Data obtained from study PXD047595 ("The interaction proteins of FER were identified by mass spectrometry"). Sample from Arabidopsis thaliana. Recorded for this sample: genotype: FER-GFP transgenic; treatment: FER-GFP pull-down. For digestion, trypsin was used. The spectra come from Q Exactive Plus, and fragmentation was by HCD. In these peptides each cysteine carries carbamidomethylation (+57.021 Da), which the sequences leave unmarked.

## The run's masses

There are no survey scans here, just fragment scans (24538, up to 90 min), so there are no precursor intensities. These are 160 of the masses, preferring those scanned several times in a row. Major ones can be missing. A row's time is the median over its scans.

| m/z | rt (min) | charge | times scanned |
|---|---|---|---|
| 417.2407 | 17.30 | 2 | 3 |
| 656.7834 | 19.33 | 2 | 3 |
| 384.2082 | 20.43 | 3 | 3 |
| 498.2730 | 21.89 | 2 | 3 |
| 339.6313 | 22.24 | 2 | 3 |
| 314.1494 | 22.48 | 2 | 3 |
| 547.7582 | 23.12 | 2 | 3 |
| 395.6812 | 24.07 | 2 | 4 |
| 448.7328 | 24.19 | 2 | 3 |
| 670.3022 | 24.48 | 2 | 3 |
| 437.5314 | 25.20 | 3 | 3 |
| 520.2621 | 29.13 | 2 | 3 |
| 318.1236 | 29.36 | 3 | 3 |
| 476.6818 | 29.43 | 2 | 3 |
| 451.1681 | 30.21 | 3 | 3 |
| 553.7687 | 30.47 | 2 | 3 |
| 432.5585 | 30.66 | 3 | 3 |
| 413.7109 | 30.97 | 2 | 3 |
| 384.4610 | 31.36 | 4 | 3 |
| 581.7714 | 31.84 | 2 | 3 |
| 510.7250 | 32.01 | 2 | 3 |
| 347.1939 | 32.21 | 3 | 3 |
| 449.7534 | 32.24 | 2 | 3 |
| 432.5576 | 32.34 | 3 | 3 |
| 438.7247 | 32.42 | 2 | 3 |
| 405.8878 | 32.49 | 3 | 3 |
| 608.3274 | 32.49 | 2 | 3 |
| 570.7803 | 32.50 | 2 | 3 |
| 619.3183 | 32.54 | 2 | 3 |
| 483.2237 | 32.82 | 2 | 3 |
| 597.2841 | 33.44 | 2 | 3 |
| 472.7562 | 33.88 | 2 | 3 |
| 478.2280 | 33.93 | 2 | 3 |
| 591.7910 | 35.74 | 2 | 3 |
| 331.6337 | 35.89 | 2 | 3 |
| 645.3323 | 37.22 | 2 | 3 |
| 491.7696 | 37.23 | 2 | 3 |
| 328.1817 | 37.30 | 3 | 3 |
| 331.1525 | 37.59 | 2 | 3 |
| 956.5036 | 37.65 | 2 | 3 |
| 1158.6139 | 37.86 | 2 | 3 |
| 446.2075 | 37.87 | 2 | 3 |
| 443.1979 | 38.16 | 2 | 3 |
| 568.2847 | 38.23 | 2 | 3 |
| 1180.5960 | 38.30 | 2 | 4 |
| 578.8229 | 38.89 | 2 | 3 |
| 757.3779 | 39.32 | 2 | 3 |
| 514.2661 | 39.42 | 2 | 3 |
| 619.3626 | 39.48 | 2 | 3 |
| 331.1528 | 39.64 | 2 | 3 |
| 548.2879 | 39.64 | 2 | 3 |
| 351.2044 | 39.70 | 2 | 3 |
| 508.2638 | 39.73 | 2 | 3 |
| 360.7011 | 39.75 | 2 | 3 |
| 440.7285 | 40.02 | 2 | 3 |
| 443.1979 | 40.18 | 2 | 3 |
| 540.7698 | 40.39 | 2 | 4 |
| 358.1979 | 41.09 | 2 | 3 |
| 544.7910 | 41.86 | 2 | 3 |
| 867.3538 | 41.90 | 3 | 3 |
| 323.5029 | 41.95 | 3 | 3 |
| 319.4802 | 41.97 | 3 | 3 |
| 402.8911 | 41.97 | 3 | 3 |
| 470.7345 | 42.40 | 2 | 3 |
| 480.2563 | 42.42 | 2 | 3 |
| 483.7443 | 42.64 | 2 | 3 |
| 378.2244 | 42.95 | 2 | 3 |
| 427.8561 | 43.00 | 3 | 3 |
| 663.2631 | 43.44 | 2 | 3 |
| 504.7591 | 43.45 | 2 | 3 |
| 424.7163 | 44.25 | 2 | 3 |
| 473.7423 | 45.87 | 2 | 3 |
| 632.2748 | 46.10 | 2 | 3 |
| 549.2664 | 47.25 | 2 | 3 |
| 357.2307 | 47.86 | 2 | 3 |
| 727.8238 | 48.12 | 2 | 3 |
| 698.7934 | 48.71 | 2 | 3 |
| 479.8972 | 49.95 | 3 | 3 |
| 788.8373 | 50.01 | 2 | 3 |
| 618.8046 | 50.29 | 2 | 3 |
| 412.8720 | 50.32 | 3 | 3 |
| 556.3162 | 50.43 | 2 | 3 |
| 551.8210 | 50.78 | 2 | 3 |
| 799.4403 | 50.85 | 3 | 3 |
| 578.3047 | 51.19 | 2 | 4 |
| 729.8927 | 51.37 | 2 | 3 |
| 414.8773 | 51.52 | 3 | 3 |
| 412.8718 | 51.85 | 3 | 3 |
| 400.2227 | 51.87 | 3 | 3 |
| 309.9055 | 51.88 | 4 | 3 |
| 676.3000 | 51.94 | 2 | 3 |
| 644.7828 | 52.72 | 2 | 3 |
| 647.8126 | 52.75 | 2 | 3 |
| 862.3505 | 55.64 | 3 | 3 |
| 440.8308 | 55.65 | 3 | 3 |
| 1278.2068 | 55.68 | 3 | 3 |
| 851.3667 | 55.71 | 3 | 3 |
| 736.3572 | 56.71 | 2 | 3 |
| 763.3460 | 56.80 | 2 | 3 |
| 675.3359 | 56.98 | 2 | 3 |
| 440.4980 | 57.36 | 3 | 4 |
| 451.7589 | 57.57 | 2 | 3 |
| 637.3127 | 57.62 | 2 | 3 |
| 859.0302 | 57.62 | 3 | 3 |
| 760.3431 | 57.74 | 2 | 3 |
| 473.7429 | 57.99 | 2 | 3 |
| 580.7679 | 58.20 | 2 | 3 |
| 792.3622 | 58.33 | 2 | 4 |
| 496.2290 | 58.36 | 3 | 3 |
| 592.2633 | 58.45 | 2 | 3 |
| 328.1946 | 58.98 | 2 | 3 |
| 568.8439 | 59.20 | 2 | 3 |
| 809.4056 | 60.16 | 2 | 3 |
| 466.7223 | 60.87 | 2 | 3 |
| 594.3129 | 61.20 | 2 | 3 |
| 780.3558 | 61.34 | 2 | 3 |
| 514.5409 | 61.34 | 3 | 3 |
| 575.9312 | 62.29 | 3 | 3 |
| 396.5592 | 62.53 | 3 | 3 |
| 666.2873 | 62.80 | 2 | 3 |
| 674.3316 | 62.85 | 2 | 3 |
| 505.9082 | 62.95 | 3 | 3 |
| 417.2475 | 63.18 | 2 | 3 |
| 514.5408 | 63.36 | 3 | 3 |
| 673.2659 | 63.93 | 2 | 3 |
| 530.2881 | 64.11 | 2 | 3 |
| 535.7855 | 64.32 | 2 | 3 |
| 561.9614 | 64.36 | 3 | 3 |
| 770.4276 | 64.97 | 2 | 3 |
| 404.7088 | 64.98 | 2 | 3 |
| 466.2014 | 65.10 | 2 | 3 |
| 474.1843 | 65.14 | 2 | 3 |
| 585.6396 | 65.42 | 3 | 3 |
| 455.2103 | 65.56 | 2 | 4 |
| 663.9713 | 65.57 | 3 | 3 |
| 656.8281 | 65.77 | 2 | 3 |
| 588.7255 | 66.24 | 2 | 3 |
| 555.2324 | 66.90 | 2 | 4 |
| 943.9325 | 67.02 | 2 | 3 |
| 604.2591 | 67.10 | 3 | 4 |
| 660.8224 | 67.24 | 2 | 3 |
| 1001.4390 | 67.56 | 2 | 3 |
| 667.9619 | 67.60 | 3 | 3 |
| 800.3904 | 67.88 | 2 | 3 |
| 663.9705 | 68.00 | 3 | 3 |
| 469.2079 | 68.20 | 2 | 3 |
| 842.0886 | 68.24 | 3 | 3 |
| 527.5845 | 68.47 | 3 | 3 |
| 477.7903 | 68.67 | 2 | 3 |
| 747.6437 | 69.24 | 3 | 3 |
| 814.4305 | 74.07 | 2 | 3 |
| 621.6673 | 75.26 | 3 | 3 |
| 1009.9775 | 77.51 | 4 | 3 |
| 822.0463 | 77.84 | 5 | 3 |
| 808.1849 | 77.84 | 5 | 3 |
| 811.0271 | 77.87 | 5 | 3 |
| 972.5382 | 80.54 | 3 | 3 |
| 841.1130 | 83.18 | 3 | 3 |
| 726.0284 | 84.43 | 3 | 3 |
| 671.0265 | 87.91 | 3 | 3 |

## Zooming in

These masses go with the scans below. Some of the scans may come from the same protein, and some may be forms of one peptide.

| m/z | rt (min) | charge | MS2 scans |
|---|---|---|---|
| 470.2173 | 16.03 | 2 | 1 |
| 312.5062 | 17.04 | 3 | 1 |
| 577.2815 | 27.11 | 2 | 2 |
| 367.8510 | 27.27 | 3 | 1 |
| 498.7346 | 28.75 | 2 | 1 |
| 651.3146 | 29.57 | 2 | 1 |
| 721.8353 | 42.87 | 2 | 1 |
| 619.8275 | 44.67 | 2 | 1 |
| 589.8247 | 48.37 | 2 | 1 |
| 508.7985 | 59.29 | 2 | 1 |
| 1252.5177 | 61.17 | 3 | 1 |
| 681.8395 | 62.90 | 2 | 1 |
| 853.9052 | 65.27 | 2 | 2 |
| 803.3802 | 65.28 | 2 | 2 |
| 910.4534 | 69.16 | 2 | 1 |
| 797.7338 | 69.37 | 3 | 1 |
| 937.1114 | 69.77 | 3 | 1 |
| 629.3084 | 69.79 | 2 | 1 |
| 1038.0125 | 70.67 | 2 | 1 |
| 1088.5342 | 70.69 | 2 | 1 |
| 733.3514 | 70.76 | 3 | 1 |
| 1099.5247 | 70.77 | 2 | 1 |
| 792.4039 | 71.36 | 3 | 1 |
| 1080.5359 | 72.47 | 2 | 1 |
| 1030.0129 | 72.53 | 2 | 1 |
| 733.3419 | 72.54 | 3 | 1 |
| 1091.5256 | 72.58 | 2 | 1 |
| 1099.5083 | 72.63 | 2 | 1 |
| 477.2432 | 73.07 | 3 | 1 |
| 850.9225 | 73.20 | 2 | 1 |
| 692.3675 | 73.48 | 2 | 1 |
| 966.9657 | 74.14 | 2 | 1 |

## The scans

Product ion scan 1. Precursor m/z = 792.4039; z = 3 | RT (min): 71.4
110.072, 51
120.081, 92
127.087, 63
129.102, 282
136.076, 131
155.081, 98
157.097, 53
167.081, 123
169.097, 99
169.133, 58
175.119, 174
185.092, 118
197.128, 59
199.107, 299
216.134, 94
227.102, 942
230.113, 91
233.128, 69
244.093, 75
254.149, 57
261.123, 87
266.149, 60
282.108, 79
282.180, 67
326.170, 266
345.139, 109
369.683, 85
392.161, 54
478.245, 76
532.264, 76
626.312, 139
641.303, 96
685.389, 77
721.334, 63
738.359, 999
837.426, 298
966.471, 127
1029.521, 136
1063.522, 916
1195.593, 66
Proposed sequence: SKTSPALTQDPSVPEVPYMTAR [0.90]
Explained peaks: 175.12 = y(1) | 478.25 = y(4) | 641.30 = y(5) | 738.36 = y(6) | 369.68 = y(6)^2 | 837.43 = y(7) | 966.47 = y(8) | 1063.52 = y(9) | 532.26 = y(9)^2 | 216.13 = b(2) | 685.39 = b(7) | 1029.52 = b(10) | 721.33 = y(6)-NH3 | 199.11 = b(2)-NH3 | 1195.59 = b(12)-H2O | 157.10 = internal SP-CO | 167.08 = internal SP-H2O | 169.10 = internal PA | 169.13 = internal VP-CO | 185.09 = internal SP | 197.13 = internal VP | 227.10 = internal PE | 230.11 = internal TQ | 233.13 = internal PY-CO | 244.09 = internal QD | 261.12 = internal PY | 282.18 = internal PAL | 326.17 = internal VPE | 345.14 = internal TQD | 392.16 = internal PYM | 626.31 = internal PALTQD | 136.08 = immonium Y

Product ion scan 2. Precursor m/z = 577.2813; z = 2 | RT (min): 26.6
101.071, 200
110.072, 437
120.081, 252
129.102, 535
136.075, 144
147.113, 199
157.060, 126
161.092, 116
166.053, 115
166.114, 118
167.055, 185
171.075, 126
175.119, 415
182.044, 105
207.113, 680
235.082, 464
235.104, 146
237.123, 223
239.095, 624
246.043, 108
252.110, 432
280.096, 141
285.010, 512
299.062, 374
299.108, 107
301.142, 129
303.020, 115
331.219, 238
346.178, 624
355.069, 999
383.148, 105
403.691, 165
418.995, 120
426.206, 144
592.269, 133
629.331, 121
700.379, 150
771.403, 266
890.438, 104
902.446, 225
Proposed sequence: NHMAAVSPNGR [0.99]
Explained peaks: 175.12 = y(1) | 346.18 = y(3) | 629.33 = y(6) | 700.38 = y(7) | 771.40 = y(8) | 902.45 = y(9) | 252.11 = b(2) | 383.15 = b(3) | 426.21 = y(4)-NH3 | 235.08 = b(2)-NH3 | 110.07 = immonium H

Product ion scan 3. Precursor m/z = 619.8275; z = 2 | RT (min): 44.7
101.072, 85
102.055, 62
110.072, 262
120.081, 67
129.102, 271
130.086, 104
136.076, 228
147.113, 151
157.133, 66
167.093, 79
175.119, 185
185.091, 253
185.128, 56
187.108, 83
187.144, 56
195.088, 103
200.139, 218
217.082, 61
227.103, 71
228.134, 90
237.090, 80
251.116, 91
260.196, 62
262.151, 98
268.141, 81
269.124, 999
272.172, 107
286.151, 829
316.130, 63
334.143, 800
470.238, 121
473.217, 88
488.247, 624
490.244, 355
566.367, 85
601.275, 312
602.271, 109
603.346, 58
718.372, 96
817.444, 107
Proposed sequence: NLGHVDTNQLK [0.90]
Explained peaks: 147.11 = y(1) | 260.20 = y(2) | 603.35 = y(5) | 718.37 = y(6) | 817.44 = y(7) | 228.13 = b(2) | 129.10 = y(1)-H2O | 130.09 = y(1)-NH3 | 200.14 = a(2) | 101.07 = immonium Q | 110.07 = immonium H

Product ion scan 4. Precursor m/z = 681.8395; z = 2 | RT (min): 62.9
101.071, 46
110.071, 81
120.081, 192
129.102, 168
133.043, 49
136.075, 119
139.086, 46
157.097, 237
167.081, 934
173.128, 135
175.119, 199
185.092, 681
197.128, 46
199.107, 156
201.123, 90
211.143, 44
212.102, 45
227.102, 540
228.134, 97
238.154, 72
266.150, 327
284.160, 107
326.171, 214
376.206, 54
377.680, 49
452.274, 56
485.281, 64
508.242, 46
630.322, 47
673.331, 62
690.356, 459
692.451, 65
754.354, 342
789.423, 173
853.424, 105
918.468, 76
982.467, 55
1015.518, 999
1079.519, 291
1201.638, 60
Proposed sequence: PSVPEVPYM[Oxidation]TAR [0.98]
Explained peaks: 175.12 = y(1) | 754.35 = y(6) | 377.68 = y(6)^2 | 853.42 = y(7) | 982.47 = y(8) | 1079.52 = y(9) | 185.09 = b(2) | 284.16 = b(3) | 690.36 = y(6)-CH4SO | 789.42 = y(7)-CH4SO | 918.47 = y(8)-CH4SO | 1015.52 = y(9)-CH4SO | 167.08 = b(2)-H2O | 266.15 = b(3)-H2O | 157.10 = a(2) | 673.33 = precursor-NH3^2 | 197.13 = internal VP | 199.11 = internal PE-CO | 227.10 = internal PE | 326.17 = internal VPE | 136.08 = immonium Y

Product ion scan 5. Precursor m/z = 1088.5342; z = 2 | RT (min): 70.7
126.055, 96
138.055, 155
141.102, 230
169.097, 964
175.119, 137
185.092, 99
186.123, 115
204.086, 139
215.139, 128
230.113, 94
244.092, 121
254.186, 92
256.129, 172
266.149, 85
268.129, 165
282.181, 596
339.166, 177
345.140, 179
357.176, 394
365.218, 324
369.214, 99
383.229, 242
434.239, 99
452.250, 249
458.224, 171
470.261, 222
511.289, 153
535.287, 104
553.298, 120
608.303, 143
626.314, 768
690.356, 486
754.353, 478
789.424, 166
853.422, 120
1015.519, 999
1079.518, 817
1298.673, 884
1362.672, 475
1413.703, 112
Compared with scan 4, the neutral mass is about 813.39 Da heavier. Shared peaks include scan 4's y(1), y(6), y(7) and y(9).
Proposed sequence: TSPALTQDPSVPEVPYM[Oxidation]TAR [0.90]
Explained peaks: 175.12 = y(1) | 754.35 = y(6) | 853.42 = y(7) | 1079.52 = y(9) | 1362.67 = y(12) | 357.18 = b(4) | 470.26 = b(5) | 690.36 = y(6)-CH4SO | 789.42 = y(7)-CH4SO | 1015.52 = y(9)-CH4SO | 1298.67 = y(12)-CH4SO | 1413.70 = y(13)-CH4SO | 268.13 = b(3)-H2O | 339.17 = b(4)-H2O | 452.25 = b(5)-H2O | 553.30 = b(6)-H2O | 256.13 = internal SPA | 282.18 = internal PAL | 345.14 = internal TQD | 369.21 = internal SPAL | 383.23 = internal PALT | 458.22 = internal LTQD | 511.29 = internal PALTQ | 626.31 = internal PALTQD

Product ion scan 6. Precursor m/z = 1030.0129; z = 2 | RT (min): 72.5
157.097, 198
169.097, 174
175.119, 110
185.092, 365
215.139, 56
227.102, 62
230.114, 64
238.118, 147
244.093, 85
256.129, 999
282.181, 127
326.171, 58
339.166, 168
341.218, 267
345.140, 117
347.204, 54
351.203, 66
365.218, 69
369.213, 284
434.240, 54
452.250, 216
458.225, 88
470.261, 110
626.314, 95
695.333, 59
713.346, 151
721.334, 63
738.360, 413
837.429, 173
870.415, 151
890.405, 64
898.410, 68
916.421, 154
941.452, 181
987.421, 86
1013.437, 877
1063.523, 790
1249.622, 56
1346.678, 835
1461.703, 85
Against scan 1, this peptide measures about 316.18 Da lighter. Shared peaks include scan 1's y(1), y(6), y(7) and y(9). Moved by the same mass: scan 1's b(7) to 369.21 (b(4) here), b(10) to 713.35 (b(7) here).
Proposed sequence: SPALTQDPSVPEVPYMTAR [0.99]
Explained peaks: 175.12 = y(1) | 347.20 = y(3) | 738.36 = y(6) | 837.43 = y(7) | 1063.52 = y(9) | 1249.62 = y(11) | 1346.68 = y(12) | 1461.70 = y(13) | 185.09 = b(2) | 256.13 = b(3) | 369.21 = b(4) | 470.26 = b(5) | 713.35 = b(7) | 721.33 = y(6)-NH3 | 238.12 = b(3)-H2O | 351.20 = b(4)-H2O | 452.25 = b(5)-H2O | 695.33 = b(7)-H2O | 157.10 = a(2) | 341.22 = a(4) | 169.10 = internal PA | 215.14 = internal LT | 227.10 = internal PE | 230.11 = internal TQ | 244.09 = internal QD | 282.18 = internal PAL | 326.17 = internal VPE | 345.14 = internal TQD | 458.23 = internal LTQD | 626.31 = internal PALTQD

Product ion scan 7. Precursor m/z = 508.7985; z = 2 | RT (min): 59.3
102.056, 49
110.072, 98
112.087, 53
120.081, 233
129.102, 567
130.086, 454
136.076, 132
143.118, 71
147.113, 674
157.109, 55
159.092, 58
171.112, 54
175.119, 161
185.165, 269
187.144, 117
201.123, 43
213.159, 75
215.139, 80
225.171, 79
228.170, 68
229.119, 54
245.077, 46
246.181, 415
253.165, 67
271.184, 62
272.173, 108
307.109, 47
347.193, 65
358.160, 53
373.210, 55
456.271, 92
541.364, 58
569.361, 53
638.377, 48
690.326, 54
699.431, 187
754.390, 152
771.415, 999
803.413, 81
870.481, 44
Proposed sequence: RIWISDVK [0.98]
Explained peaks: 147.11 = y(1) | 246.18 = y(2) | 456.27 = b(3) | 569.36 = b(4) | 771.42 = b(6) | 870.48 = b(7) | 129.10 = y(1)-H2O | 130.09 = y(1)-NH3 | 228.17 = y(2)-H2O | 253.17 = b(2)-NH3 | 638.38 = b(5)-H2O | 754.39 = b(6)-NH3 | 541.36 = a(4) | 201.12 = internal IS | 112.09 = immonium R-NH3 | 159.09 = immonium W

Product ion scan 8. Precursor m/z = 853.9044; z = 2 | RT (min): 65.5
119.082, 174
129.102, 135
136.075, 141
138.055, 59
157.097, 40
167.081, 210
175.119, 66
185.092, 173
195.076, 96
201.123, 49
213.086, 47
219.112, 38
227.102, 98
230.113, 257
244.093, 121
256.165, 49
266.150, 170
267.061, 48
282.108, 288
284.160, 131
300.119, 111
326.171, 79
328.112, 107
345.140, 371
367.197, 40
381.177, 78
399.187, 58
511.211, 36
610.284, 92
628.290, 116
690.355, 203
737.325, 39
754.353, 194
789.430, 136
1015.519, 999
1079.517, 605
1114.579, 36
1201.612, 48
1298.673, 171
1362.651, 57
Relative to scan 4, the neutral mass is about 344.13 Da heavier. Recurring here: scan 4's y(1), y(6) and y(9). Moved by the same mass: scan 4's b(3) to 628.29 (b(6) here).
Proposed sequence: TQDPSVPEVPYM[Oxidation]TAR [0.85]
Explained peaks: 175.12 = y(1) | 754.35 = y(6) | 1079.52 = y(9) | 230.11 = b(2) | 345.14 = b(3) | 628.29 = b(6) | 690.36 = y(6)-CH4SO | 737.33 = y(6)-NH3 | 789.43 = y(7)-CH4SO | 1015.52 = y(9)-CH4SO | 1114.58 = y(10)-CH4SO | 1201.61 = y(11)-CH4SO | 1298.67 = y(12)-CH4SO | 213.09 = b(2)-NH3 | 328.11 = b(3)-NH3 | 511.21 = b(5)-H2O | 610.28 = b(6)-H2O | 266.15 = internal PSV-H2O | 282.11 = internal DPS-H2O | 284.16 = internal PSV | 300.12 = internal DPS | 326.17 = internal VPE | 399.19 = internal DPSV | 136.08 = immonium Y

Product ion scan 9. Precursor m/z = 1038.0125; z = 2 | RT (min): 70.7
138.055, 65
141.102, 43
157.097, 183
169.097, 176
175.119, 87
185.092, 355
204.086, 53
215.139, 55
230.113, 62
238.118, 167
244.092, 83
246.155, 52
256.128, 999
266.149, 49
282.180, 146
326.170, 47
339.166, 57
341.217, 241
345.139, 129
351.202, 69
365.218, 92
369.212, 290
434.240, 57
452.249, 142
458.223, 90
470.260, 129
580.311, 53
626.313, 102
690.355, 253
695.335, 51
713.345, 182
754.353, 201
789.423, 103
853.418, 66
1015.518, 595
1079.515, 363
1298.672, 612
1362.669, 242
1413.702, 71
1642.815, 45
Compared with scan 6, this peptide measures about 16.00 Da heavier. Recurring here: that scan's b(2), b(3), b(4), b(5), b(7) and y(1). Moved by the same mass: scan 6's y(6) to 754.35, y(7) to 853.42, y(9) to 1079.52, y(12) to 1362.67.
Proposed sequence: SPALTQDPSVPEVPYM[Oxidation]TAR [0.98]
Explained peaks: 175.12 = y(1) | 246.16 = y(2) | 754.35 = y(6) | 853.42 = y(7) | 1079.52 = y(9) | 1362.67 = y(12) | 185.09 = b(2) | 256.13 = b(3) | 369.21 = b(4) | 470.26 = b(5) | 713.35 = b(7) | 690.36 = y(6)-CH4SO | 789.42 = y(7)-CH4SO | 1015.52 = y(9)-CH4SO | 1298.67 = y(12)-CH4SO | 1413.70 = y(13)-CH4SO | 238.12 = b(3)-H2O | 351.20 = b(4)-H2O | 452.25 = b(5)-H2O | 580.31 = b(6)-H2O | 695.34 = b(7)-H2O | 157.10 = a(2) | 341.22 = a(4) | 141.10 = internal PA-CO | 169.10 = internal PA | 215.14 = internal LT | 230.11 = internal TQ | 244.09 = internal QD | 282.18 = internal PAL | 326.17 = internal VPE | 345.14 = internal TQD | 458.22 = internal LTQD | 626.31 = internal PALTQD

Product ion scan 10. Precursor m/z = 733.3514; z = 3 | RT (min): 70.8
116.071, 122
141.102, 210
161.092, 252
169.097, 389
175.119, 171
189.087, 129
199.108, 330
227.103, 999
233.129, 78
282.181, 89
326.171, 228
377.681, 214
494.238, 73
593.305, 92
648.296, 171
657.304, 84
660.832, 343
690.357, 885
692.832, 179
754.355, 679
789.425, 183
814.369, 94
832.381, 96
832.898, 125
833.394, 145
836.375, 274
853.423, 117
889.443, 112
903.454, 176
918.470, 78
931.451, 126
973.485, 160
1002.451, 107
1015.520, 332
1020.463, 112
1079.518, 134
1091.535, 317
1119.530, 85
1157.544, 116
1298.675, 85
Against scan 5, the neutral mass is about 21.98 Da heavier. Shared peaks include that scan's y(1), y(6), y(7) and y(9).
Proposed sequence: TSPALTQDPSVPEVPYM[Oxidation]TAR with a sodium ion in place of a proton (+21.982 Da) (unlocalised) [0.90]
Explained peaks: 175.12 = y(1) | 494.24 = y(4) | 657.30 = y(5) | 754.36 = y(6) | 377.68 = y(6)^2 | 853.42 = y(7) | 1079.52 = y(9) | 814.37 = y(14)^2 | 189.09 = b(2) | 836.38 = b(8) | 1020.46 = b(10) | 1119.53 = b(11) | 593.31 = y(5)-CH4SO | 690.36 = y(6)-CH4SO | 789.43 = y(7)-CH4SO | 918.47 = y(8)-CH4SO | 1015.52 = y(9)-CH4SO | 1298.68 = y(12)-CH4SO | 1002.45 = b(10)-H2O | 161.09 = a(2) | 1091.54 = a(11) | 282.18 = internal PAL | 326.17 = internal VPE | 648.30 = internal PALTQD[Cation:Na]

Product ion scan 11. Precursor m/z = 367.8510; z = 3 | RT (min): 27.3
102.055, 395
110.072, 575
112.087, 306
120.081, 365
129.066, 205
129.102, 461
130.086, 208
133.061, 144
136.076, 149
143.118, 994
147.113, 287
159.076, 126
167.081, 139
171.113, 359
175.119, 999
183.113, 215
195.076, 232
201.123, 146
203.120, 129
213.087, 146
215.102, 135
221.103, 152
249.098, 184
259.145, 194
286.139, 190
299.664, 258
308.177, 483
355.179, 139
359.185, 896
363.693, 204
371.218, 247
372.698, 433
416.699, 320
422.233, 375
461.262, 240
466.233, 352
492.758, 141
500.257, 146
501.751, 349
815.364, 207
Proposed sequence: EEVEHFRR [0.95]
Explained peaks: 175.12 = y(1) | 308.18 = y(4)^2 | 372.70 = y(5)^2 | 422.23 = y(6)^2 | 461.26 = y(3)-NH3 | 299.66 = y(4)-NH3^2 | 363.69 = y(5)-H2O^2 | 102.06 = a(1) | 110.07 = immonium H | 112.09 = immonium R-NH3 | 120.08 = immonium F

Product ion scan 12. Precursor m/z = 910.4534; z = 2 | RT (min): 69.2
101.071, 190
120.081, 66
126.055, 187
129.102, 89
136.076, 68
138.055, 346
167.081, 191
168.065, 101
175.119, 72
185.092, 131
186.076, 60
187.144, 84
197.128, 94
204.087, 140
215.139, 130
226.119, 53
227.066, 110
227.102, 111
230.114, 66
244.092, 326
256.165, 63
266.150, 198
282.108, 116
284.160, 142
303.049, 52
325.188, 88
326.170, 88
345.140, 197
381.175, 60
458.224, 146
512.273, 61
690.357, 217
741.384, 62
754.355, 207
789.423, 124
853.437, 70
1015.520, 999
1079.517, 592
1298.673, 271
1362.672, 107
Relative to scan 8, the neutral mass is about 113.10 Da heavier. The peaks in common include scan 8's y(1), y(6) and y(9). Moved by the same mass: scan 8's b(6) to 741.38 (b(7) here).
Proposed sequence: LTQDPSVPEVPYM[Oxidation]TAR [0.80]
Explained peaks: 175.12 = y(1) | 754.36 = y(6) | 1079.52 = y(9) | 1362.67 = y(12) | 215.14 = b(2) | 458.22 = b(4) | 741.38 = b(7) | 690.36 = y(6)-CH4SO | 789.42 = y(7)-CH4SO | 1015.52 = y(9)-CH4SO | 1298.67 = y(12)-CH4SO | 197.13 = b(2)-H2O | 325.19 = b(3)-H2O | 326.17 = b(3)-NH3 | 187.14 = a(2) | 266.15 = internal PSV-H2O | 284.16 = internal PSV | 345.14 = internal TQD | 101.07 = immonium Q | 136.08 = immonium Y

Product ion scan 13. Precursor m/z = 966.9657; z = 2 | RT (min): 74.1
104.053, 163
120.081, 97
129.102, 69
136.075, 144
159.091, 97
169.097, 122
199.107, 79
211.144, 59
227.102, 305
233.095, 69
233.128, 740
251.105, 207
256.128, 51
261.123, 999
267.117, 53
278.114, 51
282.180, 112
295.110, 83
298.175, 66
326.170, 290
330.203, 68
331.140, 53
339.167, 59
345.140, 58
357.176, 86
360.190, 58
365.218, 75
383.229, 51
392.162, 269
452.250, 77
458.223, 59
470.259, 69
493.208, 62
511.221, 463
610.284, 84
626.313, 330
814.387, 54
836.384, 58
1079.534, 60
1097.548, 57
Against scan 5, this peptide measures about 243.14 Da lighter. Recurring here: that scan's b(4) and b(5). Shifted by that mass: scan 5's y(6) to 511.22 (y(4) here), y(7) to 610.28 (y(5) here), y(9) to 836.38 (y(7) here).
Proposed sequence: TSPALTQDPSVPEVPYMT [0.90]
Explained peaks: 251.11 = y(2) | 511.22 = y(4) | 610.28 = y(5) | 836.38 = y(7) | 357.18 = b(4) | 470.26 = b(5) | 814.39 = b(8) | 1097.55 = b(11) | 233.10 = y(2)-H2O | 493.21 = y(4)-H2O | 339.17 = b(4)-H2O | 452.25 = b(5)-H2O | 1079.53 = b(11)-H2O | 256.13 = internal SPA | 282.18 = internal PAL | 326.17 = internal VPE | 345.14 = internal TQD | 360.19 = internal VPY | 383.23 = internal PALT | 392.16 = internal PYM | 458.22 = internal LTQD | 626.31 = internal PALTQD | 104.05 = immonium M | 136.08 = immonium Y

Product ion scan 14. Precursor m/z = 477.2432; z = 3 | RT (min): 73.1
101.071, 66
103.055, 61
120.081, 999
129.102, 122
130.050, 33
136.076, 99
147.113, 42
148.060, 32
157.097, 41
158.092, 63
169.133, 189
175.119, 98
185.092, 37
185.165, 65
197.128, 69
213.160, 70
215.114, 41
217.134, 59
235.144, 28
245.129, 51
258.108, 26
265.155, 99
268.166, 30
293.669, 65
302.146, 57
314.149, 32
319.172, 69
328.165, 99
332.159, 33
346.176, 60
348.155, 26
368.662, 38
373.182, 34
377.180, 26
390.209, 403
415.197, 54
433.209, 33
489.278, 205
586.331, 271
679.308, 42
Proposed sequence: SPFTYTFPVASGR [0.99]
Explained peaks: 175.12 = y(1) | 319.17 = y(3) | 390.21 = y(4) | 489.28 = y(5) | 586.33 = y(6) | 293.67 = y(6)^2 | 185.09 = b(2) | 332.16 = b(3) | 433.21 = b(4) | 158.09 = y(1)-NH3 | 215.11 = y(2)-NH3 | 302.15 = y(3)-NH3 | 373.18 = y(4)-NH3 | 314.15 = b(3)-H2O | 415.20 = b(4)-H2O | 679.31 = b(6)-H2O | 157.10 = a(2) | 169.13 = internal PV-CO | 197.13 = internal PV | 217.13 = internal PF-CO | 245.13 = internal PF | 268.17 = internal PVA | 328.17 = internal PFT-H2O | 346.18 = internal PFT | 120.08 = immonium F | 136.08 = immonium Y

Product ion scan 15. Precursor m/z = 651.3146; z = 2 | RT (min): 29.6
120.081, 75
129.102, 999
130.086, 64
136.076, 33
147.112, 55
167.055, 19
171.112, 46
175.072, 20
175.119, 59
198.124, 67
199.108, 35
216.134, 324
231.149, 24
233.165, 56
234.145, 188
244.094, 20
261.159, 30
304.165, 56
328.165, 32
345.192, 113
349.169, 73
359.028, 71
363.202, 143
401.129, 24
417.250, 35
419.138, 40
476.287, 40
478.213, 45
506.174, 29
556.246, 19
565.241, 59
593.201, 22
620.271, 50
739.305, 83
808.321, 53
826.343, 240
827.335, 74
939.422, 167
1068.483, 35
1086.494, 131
Proposed sequence: SKFLSSSSEDSK [0.99]
Explained peaks: 147.11 = y(1) | 234.15 = y(2) | 349.17 = y(3) | 478.21 = y(4) | 565.24 = y(5) | 739.31 = y(7) | 826.34 = y(8) | 939.42 = y(9) | 1086.49 = y(10) | 216.13 = b(2) | 363.20 = b(3) | 476.29 = b(4) | 1068.48 = b(10) | 129.10 = y(1)-H2O | 130.09 = y(1)-NH3 | 198.12 = b(2)-H2O | 199.11 = b(2)-NH3 | 345.19 = b(3)-H2O | 175.07 = internal SS | 233.17 = internal FL-CO | 261.16 = internal FL | 419.14 = internal SSED | 120.08 = immonium F

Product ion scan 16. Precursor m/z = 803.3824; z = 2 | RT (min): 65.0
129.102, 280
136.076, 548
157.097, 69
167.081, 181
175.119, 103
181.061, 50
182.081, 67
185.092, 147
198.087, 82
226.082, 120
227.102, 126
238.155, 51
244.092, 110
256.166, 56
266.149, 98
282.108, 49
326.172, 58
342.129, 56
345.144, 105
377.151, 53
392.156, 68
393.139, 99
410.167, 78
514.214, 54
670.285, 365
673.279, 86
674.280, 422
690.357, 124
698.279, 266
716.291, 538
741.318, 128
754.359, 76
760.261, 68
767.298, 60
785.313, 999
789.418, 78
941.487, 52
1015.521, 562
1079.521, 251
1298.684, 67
Against scan 8, this peptide measures about 101.04 Da lighter. Shared peaks include that scan's y(1), y(6) and y(9). Moved by the same mass: scan 8's b(3) to 244.09 (b(2) here).
Proposed sequence: QDPSVPEVPYM[Oxidation]TAR [0.65]
Explained peaks: 175.12 = y(1) | 754.36 = y(6) | 1079.52 = y(9) | 244.09 = b(2) | 690.36 = y(6)-CH4SO | 1015.52 = y(9)-CH4SO | 226.08 = b(2)-H2O | 410.17 = b(4)-H2O | 136.08 = immonium Y

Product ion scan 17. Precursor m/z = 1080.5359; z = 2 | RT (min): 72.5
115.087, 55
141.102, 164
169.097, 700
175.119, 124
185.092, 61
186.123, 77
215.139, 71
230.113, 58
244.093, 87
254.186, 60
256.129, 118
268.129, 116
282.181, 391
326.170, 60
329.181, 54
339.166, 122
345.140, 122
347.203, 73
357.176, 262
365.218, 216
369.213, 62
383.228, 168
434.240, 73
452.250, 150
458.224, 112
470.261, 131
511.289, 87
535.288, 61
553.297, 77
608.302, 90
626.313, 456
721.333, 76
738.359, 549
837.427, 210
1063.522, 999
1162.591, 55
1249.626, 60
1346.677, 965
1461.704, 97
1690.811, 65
Relative to scan 5, this peptide measures about 16.00 Da lighter. The peaks in common include that scan's b(4), b(5) and y(1). Moved by the same mass: that scan's y(6) to 738.36, y(7) to 837.43, y(9) to 1063.52, y(12) to 1346.68.
Proposed sequence: TSPALTQDPSVPEVPYMTAR [0.99]
Explained peaks: 175.12 = y(1) | 347.20 = y(3) | 738.36 = y(6) | 837.43 = y(7) | 1063.52 = y(9) | 1162.59 = y(10) | 1249.63 = y(11) | 1346.68 = y(12) | 1461.70 = y(13) | 1690.81 = y(15) | 357.18 = b(4) | 470.26 = b(5) | 721.33 = y(6)-NH3 | 268.13 = b(3)-H2O | 339.17 = b(4)-H2O | 452.25 = b(5)-H2O | 553.30 = b(6)-H2O | 329.18 = a(4) | 141.10 = internal PA-CO | 169.10 = internal PA | 185.09 = internal SP | 215.14 = internal LT | 230.11 = internal TQ | 244.09 = internal QD | 256.13 = internal SPA | 282.18 = internal PAL | 326.17 = internal VPE | 345.14 = internal TQD | 369.21 = internal SPAL | 383.23 = internal PALT | 458.22 = internal LTQD | 511.29 = internal PALTQ | 626.31 = internal PALTQD

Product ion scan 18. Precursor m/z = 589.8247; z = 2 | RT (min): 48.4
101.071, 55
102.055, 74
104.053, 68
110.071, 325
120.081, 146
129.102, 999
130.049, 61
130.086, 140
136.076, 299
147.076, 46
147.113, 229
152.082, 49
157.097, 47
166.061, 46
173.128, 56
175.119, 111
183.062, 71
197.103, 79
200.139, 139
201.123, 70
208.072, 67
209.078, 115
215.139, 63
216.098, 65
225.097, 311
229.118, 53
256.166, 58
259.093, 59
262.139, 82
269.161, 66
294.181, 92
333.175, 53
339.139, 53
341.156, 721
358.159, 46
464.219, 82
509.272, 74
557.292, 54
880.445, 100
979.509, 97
Proposed sequence: AKVEEISQFK [0.99]
Explained peaks: 147.11 = y(1) | 294.18 = y(2) | 509.27 = y(4) | 880.45 = y(7) | 979.51 = y(8) | 200.14 = b(2) | 557.29 = b(5) | 129.10 = y(1)-H2O | 130.09 = y(1)-NH3 | 101.07 = immonium Q | 102.06 = immonium E | 120.08 = immonium F

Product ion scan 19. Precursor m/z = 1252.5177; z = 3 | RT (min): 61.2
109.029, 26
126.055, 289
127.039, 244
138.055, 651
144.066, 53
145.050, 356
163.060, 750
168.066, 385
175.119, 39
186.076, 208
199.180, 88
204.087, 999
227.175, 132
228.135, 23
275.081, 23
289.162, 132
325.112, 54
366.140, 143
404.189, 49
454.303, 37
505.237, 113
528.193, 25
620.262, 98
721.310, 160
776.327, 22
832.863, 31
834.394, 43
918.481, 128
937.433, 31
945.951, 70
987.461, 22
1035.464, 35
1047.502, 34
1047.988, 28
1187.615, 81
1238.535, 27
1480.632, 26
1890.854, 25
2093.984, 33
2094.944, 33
Proposed sequence: ILLNCGGGASN[Glycan:HexNAc2Hex9]LTDTDNR [0.90]
Explained peaks: 175.12 = y(1) | 289.16 = y(2) | 404.19 = y(3) | 505.24 = y(4) | 620.26 = y(5) | 721.31 = y(6) | 834.39 = y(7) | 1035.46 = y(9) | 776.33 = y(15)^2 | 832.86 = y(16)^2 | 227.18 = b(2) | 454.30 = b(4) | 199.18 = a(2) | 138.06 = ox HexNAc fragment | 144.07 = ox HexNAc fragment | 168.07 = ox HexNAc-2H2O | 186.08 = ox HexNAc-H2O | 204.09 = ox HexNAc | 366.14 = ox HexHexNAc | 528.19 = ox Hex2HexNAc | 945.95 = Y0^2 | 2093.98 = Y1 | 228.14 = internal LN | 275.08 = internal NC

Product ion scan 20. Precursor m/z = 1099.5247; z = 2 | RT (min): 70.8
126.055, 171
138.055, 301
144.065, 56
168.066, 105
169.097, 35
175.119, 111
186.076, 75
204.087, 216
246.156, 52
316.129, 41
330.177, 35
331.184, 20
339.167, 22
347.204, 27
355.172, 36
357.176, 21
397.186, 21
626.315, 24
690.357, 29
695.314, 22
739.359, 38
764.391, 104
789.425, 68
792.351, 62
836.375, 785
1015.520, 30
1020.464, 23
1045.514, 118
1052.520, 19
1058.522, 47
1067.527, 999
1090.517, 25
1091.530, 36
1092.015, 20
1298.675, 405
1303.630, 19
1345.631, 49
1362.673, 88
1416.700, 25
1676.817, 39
Proposed sequence: TSPALTQDPSVPEVPYM[Oxidation]TAR and a sodium ion in place of a proton (+21.982 Da), position not fixed by the fragments [0.40]
Explained peaks: 175.12 = y(1) | 246.16 = y(2) | 347.20 = y(3) | 1362.67 = y(12) | 357.18 = b(4) | 836.38 = b(8) | 1020.46 = b(10) | 1345.63 = b(13) | 330.18 = y(3)-NH3 | 690.36 = y(6)-CH4SO | 789.43 = y(7)-CH4SO | 1015.52 = y(9)-CH4SO | 1298.68 = y(12)-CH4SO | 339.17 = b(4)-H2O | 1067.53 = precursor-CH4SO^2 | 1090.52 = precursor-H2O^2

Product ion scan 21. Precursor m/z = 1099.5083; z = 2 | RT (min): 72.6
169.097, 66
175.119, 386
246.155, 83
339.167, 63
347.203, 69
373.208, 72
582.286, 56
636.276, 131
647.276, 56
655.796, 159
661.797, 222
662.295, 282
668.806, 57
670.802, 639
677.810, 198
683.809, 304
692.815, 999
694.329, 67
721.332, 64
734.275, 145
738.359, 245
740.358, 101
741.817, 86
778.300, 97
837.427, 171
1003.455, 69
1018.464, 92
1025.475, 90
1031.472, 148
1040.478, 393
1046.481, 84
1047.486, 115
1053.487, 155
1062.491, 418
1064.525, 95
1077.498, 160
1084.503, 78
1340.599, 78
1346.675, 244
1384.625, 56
Proposed sequence: TSPALTQDPSVPEVPYMTAR, carrying a calcium ion in place of two protons (+37.947 Da) at an undetermined site [0.40]
Explained peaks: 175.12 = y(1) | 246.16 = y(2) | 347.20 = y(3) | 738.36 = y(6) | 837.43 = y(7) | 1346.68 = y(12) | 721.33 = y(6)-NH3 | 741.82 = y(13)-NH3^2 | 1040.48 = y(19)-NH3^2 | 339.17 = b(4)-H2O

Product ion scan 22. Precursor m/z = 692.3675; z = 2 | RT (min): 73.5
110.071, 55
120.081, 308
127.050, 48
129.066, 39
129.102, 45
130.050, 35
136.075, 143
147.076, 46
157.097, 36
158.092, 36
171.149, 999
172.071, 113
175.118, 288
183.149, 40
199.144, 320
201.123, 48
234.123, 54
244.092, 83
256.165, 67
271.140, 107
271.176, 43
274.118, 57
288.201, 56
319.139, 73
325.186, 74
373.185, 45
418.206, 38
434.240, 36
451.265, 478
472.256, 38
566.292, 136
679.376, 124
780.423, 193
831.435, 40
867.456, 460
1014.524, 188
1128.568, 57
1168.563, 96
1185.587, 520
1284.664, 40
Proposed sequence: VVGNFSTLDYLR [0.99]
Explained peaks: 175.12 = y(1) | 288.20 = y(2) | 451.27 = y(3) | 566.29 = y(4) | 679.38 = y(5) | 780.42 = y(6) | 867.46 = y(7) | 1014.52 = y(8) | 1128.57 = y(9) | 1185.59 = y(10) | 1284.66 = y(11) | 199.14 = b(2) | 256.17 = b(3) | 158.09 = y(1)-NH3 | 271.18 = y(2)-NH3 | 1168.56 = y(10)-NH3 | 171.15 = a(2) | 129.10 = internal VG-CO | 157.10 = internal VG | 172.07 = internal GN | 271.14 = internal VGN | 319.14 = internal GNF | 418.21 = internal VGNF | 120.08 = immonium F | 136.08 = immonium Y

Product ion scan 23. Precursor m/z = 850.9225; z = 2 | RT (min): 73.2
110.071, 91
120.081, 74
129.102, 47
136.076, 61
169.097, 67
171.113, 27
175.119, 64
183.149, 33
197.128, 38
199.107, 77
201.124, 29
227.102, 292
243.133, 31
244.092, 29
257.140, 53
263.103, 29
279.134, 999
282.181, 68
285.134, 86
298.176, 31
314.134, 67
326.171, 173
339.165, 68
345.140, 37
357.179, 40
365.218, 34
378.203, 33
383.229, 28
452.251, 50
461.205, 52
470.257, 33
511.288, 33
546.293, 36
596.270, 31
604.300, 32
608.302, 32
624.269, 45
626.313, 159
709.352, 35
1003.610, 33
Relative to scan 13, the neutral mass is about 232.09 Da lighter. Shared peaks include scan 13's b(4) and b(5). Shifted by that mass: scan 13's y(4) to 279.13 (y(2) here), y(5) to 378.20 (y(3) here), y(7) to 604.30 (y(5) here).
Proposed sequence: TSPALTQDPSVPEVPY [0.85]
Explained peaks: 279.13 = y(2) | 378.20 = y(3) | 604.30 = y(5) | 357.18 = b(4) | 470.26 = b(5) | 339.17 = b(4)-H2O | 452.25 = b(5)-H2O | 169.10 = internal PA | 197.13 = internal VP | 199.11 = internal PE-CO | 227.10 = internal PE | 244.09 = internal QD | 282.18 = internal PAL | 326.17 = internal VPE | 345.14 = internal TQD | 383.23 = internal PALT | 511.29 = internal PALTQ | 626.31 = internal PALTQD | 136.08 = immonium Y

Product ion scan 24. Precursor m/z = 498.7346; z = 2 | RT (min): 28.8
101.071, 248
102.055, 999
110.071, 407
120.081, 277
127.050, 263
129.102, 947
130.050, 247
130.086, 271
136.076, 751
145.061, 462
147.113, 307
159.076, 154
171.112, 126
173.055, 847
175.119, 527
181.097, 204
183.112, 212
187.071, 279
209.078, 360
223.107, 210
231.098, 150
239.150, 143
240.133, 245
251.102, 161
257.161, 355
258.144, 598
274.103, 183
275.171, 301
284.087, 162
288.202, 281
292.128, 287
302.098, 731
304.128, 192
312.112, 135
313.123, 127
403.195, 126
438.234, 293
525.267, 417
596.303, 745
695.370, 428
Proposed sequence: DGEVASYQK [0.99]
Explained peaks: 147.11 = y(1) | 275.17 = y(2) | 438.23 = y(3) | 525.27 = y(4) | 596.30 = y(5) | 695.37 = y(6) | 173.06 = b(2) | 302.10 = b(3) | 129.10 = y(1)-H2O | 130.09 = y(1)-NH3 | 257.16 = y(2)-H2O | 258.14 = y(2)-NH3 | 284.09 = b(3)-H2O | 145.06 = a(2) | 274.10 = a(3) | 159.08 = internal AS | 171.11 = internal VA | 187.07 = internal GE | 223.11 = internal SY-CO | 251.10 = internal SY | 292.13 = internal YQ | 101.07 = immonium Q | 102.06 = immonium E | 136.08 = immonium Y

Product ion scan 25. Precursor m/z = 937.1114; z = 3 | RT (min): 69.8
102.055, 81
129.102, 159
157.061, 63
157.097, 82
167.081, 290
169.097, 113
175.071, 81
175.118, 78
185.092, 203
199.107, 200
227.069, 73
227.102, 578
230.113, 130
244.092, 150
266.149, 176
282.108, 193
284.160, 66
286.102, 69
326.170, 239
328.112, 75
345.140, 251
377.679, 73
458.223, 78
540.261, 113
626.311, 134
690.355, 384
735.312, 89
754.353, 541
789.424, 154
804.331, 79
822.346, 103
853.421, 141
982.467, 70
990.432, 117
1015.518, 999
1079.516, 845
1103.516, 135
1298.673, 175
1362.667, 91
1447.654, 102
Relative to scan 5, this peptide measures about 633.26 Da heavier. Shared peaks include scan 5's y(1), y(6), y(7), y(9) and y(12). Shifted by that mass: that scan's b(4) to 990.43 (b(10) here), b(5) to 1103.52 (b(11) here).
Proposed sequence: SSEDSKTSPALTQDPSVPEVPYM[Oxidation]TAR [0.90]
Explained peaks: 175.12 = y(1) | 754.35 = y(6) | 377.68 = y(6)^2 | 853.42 = y(7) | 982.47 = y(8) | 1079.52 = y(9) | 540.26 = y(9)^2 | 1362.67 = y(12) | 175.07 = b(2) | 735.31 = b(7) | 822.35 = b(8) | 990.43 = b(10) | 1103.52 = b(11) | 1447.65 = b(14) | 690.36 = y(6)-CH4SO | 789.42 = y(7)-CH4SO | 1015.52 = y(9)-CH4SO | 1298.67 = y(12)-CH4SO | 157.06 = b(2)-H2O | 286.10 = b(3)-H2O | 804.33 = b(8)-H2O | 266.15 = internal PSV-H2O | 284.16 = internal PSV | 326.17 = internal VPE | 345.14 = internal TQD | 458.22 = internal LTQD | 626.31 = internal PALTQD | 102.06 = immonium E

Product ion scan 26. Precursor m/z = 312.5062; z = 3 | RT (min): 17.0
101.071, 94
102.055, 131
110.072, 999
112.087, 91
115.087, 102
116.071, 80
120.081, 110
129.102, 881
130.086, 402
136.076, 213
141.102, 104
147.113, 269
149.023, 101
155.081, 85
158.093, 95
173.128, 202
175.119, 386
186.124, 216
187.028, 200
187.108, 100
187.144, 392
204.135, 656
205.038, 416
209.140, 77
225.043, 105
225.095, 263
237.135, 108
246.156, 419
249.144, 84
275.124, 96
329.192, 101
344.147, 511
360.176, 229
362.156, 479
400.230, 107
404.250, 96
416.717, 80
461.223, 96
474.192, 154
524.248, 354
Proposed sequence: SHHVASIGK [0.99]
Explained peaks: 147.11 = y(1) | 204.14 = y(2) | 404.25 = y(4) | 225.10 = b(2) | 362.16 = b(3) | 461.22 = b(4) | 129.10 = y(1)-H2O | 130.09 = y(1)-NH3 | 186.12 = y(2)-H2O | 187.11 = y(2)-NH3 | 344.15 = b(3)-H2O | 110.07 = immonium H

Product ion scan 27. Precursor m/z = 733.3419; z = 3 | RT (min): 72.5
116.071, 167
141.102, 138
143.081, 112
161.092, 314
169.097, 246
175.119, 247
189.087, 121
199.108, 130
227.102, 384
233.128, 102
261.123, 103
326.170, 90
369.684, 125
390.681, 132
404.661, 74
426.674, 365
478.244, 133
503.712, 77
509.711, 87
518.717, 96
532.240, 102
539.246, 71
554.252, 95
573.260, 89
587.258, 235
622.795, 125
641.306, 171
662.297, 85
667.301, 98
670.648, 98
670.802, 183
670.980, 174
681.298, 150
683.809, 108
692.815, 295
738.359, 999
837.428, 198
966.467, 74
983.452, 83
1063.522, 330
Proposed sequence: TSPALTQDPSVPEVPYMTAR with a calcium ion in place of two protons (+37.947 Da) (unlocalised) [0.40]
Explained peaks: 175.12 = y(1) | 478.24 = y(4) | 641.31 = y(5) | 738.36 = y(6) | 369.68 = y(6)^2 | 837.43 = y(7) | 966.47 = y(8) | 1063.52 = y(9) | 670.65 = y(18)^3 | 189.09 = b(2) | 161.09 = a(2) | 326.17 = internal VPE | 670.98 = y(18)^3 13C

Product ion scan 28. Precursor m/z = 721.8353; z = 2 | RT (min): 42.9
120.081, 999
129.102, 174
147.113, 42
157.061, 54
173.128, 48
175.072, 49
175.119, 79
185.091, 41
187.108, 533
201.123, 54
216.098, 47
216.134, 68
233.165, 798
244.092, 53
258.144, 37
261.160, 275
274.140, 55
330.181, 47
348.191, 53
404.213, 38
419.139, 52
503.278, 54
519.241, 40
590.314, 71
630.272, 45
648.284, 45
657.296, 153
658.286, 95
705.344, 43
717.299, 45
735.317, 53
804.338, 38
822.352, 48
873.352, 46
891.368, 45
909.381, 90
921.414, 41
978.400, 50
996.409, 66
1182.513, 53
Proposed sequence: FLSSSSEDSKTSPA [0.99]
Explained peaks: 187.11 = y(2) | 274.14 = y(3) | 503.28 = y(5) | 590.31 = y(6) | 705.34 = y(7) | 921.41 = y(9) | 1182.51 = y(12) | 261.16 = b(2) | 348.19 = b(3) | 330.18 = b(3)-H2O | 233.17 = a(2) | 157.06 = internal SS-H2O | 173.13 = internal LS-CO | 175.07 = internal SS | 185.09 = internal SP | 201.12 = internal LS | 216.13 = internal SK | 404.21 = internal SKTS | 419.14 = internal SSED | 120.08 = immonium F

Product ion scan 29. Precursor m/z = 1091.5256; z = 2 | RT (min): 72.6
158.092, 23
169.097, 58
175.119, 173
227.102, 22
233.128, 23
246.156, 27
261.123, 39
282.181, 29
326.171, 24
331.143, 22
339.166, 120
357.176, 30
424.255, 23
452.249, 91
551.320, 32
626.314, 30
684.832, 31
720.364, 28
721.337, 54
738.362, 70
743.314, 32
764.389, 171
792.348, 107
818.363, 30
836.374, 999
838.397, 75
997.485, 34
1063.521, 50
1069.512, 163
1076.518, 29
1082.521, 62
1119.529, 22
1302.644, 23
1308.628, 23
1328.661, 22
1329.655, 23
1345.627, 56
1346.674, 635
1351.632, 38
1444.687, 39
Proposed sequence: TSPALTQDPSVPEVPYMTAR with a sodium ion in place of a proton (+21.982 Da); the site is not settled [0.40]
Explained peaks: 175.12 = y(1) | 246.16 = y(2) | 738.36 = y(6) | 1063.52 = y(9) | 1346.67 = y(12) | 997.49 = y(18)^2 | 357.18 = b(4) | 836.37 = b(8) | 1119.53 = b(11) | 1345.63 = b(13) | 1444.69 = b(14) | 158.09 = y(1)-NH3 | 721.34 = y(6)-NH3 | 1328.66 = y(12)-H2O | 1329.66 = y(12)-NH3 | 339.17 = b(4)-H2O | 452.25 = b(5)-H2O | 818.36 = b(8)-H2O | 1082.52 = precursor-H2O^2 | 169.10 = internal PA | 227.10 = internal PE | 233.13 = internal PY-CO | 261.12 = internal PY | 282.18 = internal PAL | 326.17 = internal VPE

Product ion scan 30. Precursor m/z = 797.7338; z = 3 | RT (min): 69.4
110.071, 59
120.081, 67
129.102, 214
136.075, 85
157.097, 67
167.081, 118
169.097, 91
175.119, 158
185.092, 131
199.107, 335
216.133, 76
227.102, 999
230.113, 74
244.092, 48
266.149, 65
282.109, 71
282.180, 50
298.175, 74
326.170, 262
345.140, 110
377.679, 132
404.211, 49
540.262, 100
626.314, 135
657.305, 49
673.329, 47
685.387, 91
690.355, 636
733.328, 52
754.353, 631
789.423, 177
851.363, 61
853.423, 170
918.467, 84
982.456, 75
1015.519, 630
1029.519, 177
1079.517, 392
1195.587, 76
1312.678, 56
Against scan 1, this peptide measures about 15.99 Da heavier. Recurring here: scan 1's b(2), b(7), b(10) and y(1). Moved by the same mass, divided by the ion's charge: scan 1's y(5) to 657.31, y(6) to 754.35, y(6)^2 to 377.68, y(7) to 853.42, y(8) to 982.46.
Proposed sequence: SKTSPALTQDPSVPEVPYM[Oxidation]TAR [0.90]
Explained peaks: 175.12 = y(1) | 657.31 = y(5) | 754.35 = y(6) | 377.68 = y(6)^2 | 853.42 = y(7) | 982.46 = y(8) | 1079.52 = y(9) | 540.26 = y(9)^2 | 216.13 = b(2) | 404.21 = b(4) | 685.39 = b(7) | 1029.52 = b(10) | 1312.68 = b(13) | 690.36 = y(6)-CH4SO | 789.42 = y(7)-CH4SO | 918.47 = y(8)-CH4SO | 1015.52 = y(9)-CH4SO | 673.33 = y(12)-NH3^2 | 199.11 = b(2)-NH3 | 1195.59 = b(12)-H2O | 282.18 = internal PAL | 326.17 = internal VPE | 345.14 = internal TQD | 626.31 = internal PALTQD | 136.08 = immonium Y

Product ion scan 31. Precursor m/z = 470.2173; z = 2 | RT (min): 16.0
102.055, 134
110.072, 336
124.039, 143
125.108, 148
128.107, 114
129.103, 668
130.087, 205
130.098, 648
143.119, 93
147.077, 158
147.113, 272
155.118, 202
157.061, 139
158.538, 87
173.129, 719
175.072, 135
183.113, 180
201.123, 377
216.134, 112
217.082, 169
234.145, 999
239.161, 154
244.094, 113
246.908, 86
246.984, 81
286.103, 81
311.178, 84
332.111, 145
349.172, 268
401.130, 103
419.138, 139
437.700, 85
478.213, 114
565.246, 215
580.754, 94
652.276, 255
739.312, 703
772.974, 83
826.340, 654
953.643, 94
Relative to scan 15, this peptide measures about 362.19 Da lighter. The peaks in common include scan 15's y(1), y(2), y(3), y(4), y(5), y(7) and y(8).
Proposed sequence: LSSSSEDSK [0.99]
Explained peaks: 147.11 = y(1) | 234.15 = y(2) | 349.17 = y(3) | 478.21 = y(4) | 565.25 = y(5) | 652.28 = y(6) | 739.31 = y(7) | 826.34 = y(8) | 201.12 = b(2) | 129.10 = y(1)-H2O | 130.09 = y(1)-NH3 | 216.13 = y(2)-H2O | 183.11 = b(2)-H2O | 173.13 = a(2) | 147.08 = internal SS-CO | 157.06 = internal SS-H2O | 175.07 = internal SS | 217.08 = internal SE | 332.11 = internal SED | 419.14 = internal SSED | 102.06 = immonium E

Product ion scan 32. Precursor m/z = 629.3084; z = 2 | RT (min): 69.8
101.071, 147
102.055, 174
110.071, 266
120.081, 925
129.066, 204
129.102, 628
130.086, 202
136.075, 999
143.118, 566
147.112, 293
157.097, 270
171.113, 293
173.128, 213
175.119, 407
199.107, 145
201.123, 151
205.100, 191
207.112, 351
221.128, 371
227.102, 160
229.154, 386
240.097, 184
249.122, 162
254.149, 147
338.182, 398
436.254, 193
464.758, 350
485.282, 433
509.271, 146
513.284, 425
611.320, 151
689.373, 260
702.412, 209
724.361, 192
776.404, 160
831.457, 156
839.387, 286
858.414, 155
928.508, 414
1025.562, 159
Proposed sequence: GLTFDSQGSAFK [0.90]
Explained peaks: 147.11 = y(1) | 509.27 = y(5) | 724.36 = y(7) | 839.39 = y(8) | 171.11 = b(2) | 129.10 = y(1)-H2O | 130.09 = y(1)-NH3 | 254.15 = b(3)-H2O | 143.12 = a(2) | 101.07 = immonium Q | 120.08 = immonium F

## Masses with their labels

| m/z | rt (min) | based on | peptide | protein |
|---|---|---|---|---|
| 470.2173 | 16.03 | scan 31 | LSSSSEDSK | FER |
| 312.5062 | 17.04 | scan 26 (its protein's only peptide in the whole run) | SHHVASIGK | RFS5 (rests on one peptide) |
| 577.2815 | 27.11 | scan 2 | NHMAAVSPNGR | hypothetical protein (A0A7G2EYW1) |
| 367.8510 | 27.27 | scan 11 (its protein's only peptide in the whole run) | EEVEHFRR | TMN3 (rests on one peptide) |
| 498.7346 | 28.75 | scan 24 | DGEVASYQK | At4g16450 (Q84W12) |
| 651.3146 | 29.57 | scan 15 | SKFLSSSSEDSK | FER |
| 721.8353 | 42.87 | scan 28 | FLSSSSEDSKTSPA | FER |
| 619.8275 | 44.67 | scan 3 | NLGHVDTNQLK | hypothetical protein (A0A7G2EYW1) |
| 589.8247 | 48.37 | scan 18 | AKVEEISQFK | ABCG11 |
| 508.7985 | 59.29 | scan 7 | RIWISDVK | FER |
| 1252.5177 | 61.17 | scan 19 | ILLNCGGGASN[Glycan:HexNAc2Hex9]LTDTDNR | FER |
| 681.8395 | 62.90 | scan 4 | PSVPEVPYM[Oxidation]TAR | FER |
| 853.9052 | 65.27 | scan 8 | TQDPSVPEVPYM[Oxidation]TAR | FER |
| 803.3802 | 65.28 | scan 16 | QDPSVPEVPYM[Oxidation]TAR (uncertain) | FER, if the peptide is right |
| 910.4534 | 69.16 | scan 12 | LTQDPSVPEVPYM[Oxidation]TAR (uncertain) | FER, if the peptide is right |
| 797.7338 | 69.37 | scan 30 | SKTSPALTQDPSVPEVPYM[Oxidation]TAR | FER |
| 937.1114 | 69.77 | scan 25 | SSEDSKTSPALTQDPSVPEVPYM[Oxidation]TAR | FER |
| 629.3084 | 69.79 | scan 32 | GLTFDSQGSAFK | ABCG11 |
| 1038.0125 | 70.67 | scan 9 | SPALTQDPSVPEVPYM[Oxidation]TAR | FER |
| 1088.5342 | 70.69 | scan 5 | TSPALTQDPSVPEVPYM[Oxidation]TAR | FER |
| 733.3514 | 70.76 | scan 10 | TSPALTQDPSVPEVPYM[Oxidation]TAR with a sodium ion in place of a proton (+21.982 Da); the site is not settled | FER |
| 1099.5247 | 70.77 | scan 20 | TSPALTQDPSVPEVPYM[Oxidation]TAR with a sodium ion in place of a proton (+21.982 Da) (unlocalised) (only a guess) | FER, if the peptide is right |
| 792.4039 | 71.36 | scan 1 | SKTSPALTQDPSVPEVPYMTAR | FER |
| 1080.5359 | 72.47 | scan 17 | TSPALTQDPSVPEVPYMTAR | FER |
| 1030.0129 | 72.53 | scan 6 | SPALTQDPSVPEVPYMTAR | FER |
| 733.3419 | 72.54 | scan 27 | TSPALTQDPSVPEVPYMTAR, carrying a calcium ion in place of two protons (+37.947 Da) at an undetermined site (only a guess) | FER, if the peptide is right |
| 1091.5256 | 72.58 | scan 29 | TSPALTQDPSVPEVPYMTAR and a sodium ion in place of a proton (+21.982 Da), position not fixed by the fragments (only a guess) | FER, if the peptide is right |
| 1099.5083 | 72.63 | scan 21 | TSPALTQDPSVPEVPYMTAR with a calcium ion in place of two protons (+37.947 Da) (unlocalised) (only a guess) | FER, if the peptide is right |
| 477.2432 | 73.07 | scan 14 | SPFTYTFPVASGR | FER |
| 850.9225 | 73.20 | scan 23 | TSPALTQDPSVPEVPY | FER |
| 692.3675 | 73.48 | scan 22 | VVGNFSTLDYLR | At4g16450 (Q84W12) |
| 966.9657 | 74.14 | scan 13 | TSPALTQDPSVPEVPYMT | FER |

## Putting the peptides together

- Scans 1, 4, 5, 6, 7, 8, 9, 10, 13, 14, 15, 17, 19, 23, 25, 28, 30 and 31: 14 peptides of Receptor-like protein kinase FERONIA (FER, Q9SCZ4). These scans cover residues 36-92 and 96-108 of its 895 residues. Scans 12, 16, 20, 21, 27 and 29 may belong here too.
- Scans 2 and 3: 2 peptides of hypothetical protein (AT9943_LOCUS14412, A0A7G2EYW1). These scans cover residues 231-252 of its 573 residues.
- Scans 18 and 32: 2 peptides of ABC transporter G family member 11 (ABCG11, Q8RXN0). These scans cover residues 358-367 and 596-607 of its 703 residues.
- Scans 22 and 24: 2 peptides of At4g16450 (DL4250W, Q84W12). These scans cover residues 25-36 and 92-100 of its 106 residues.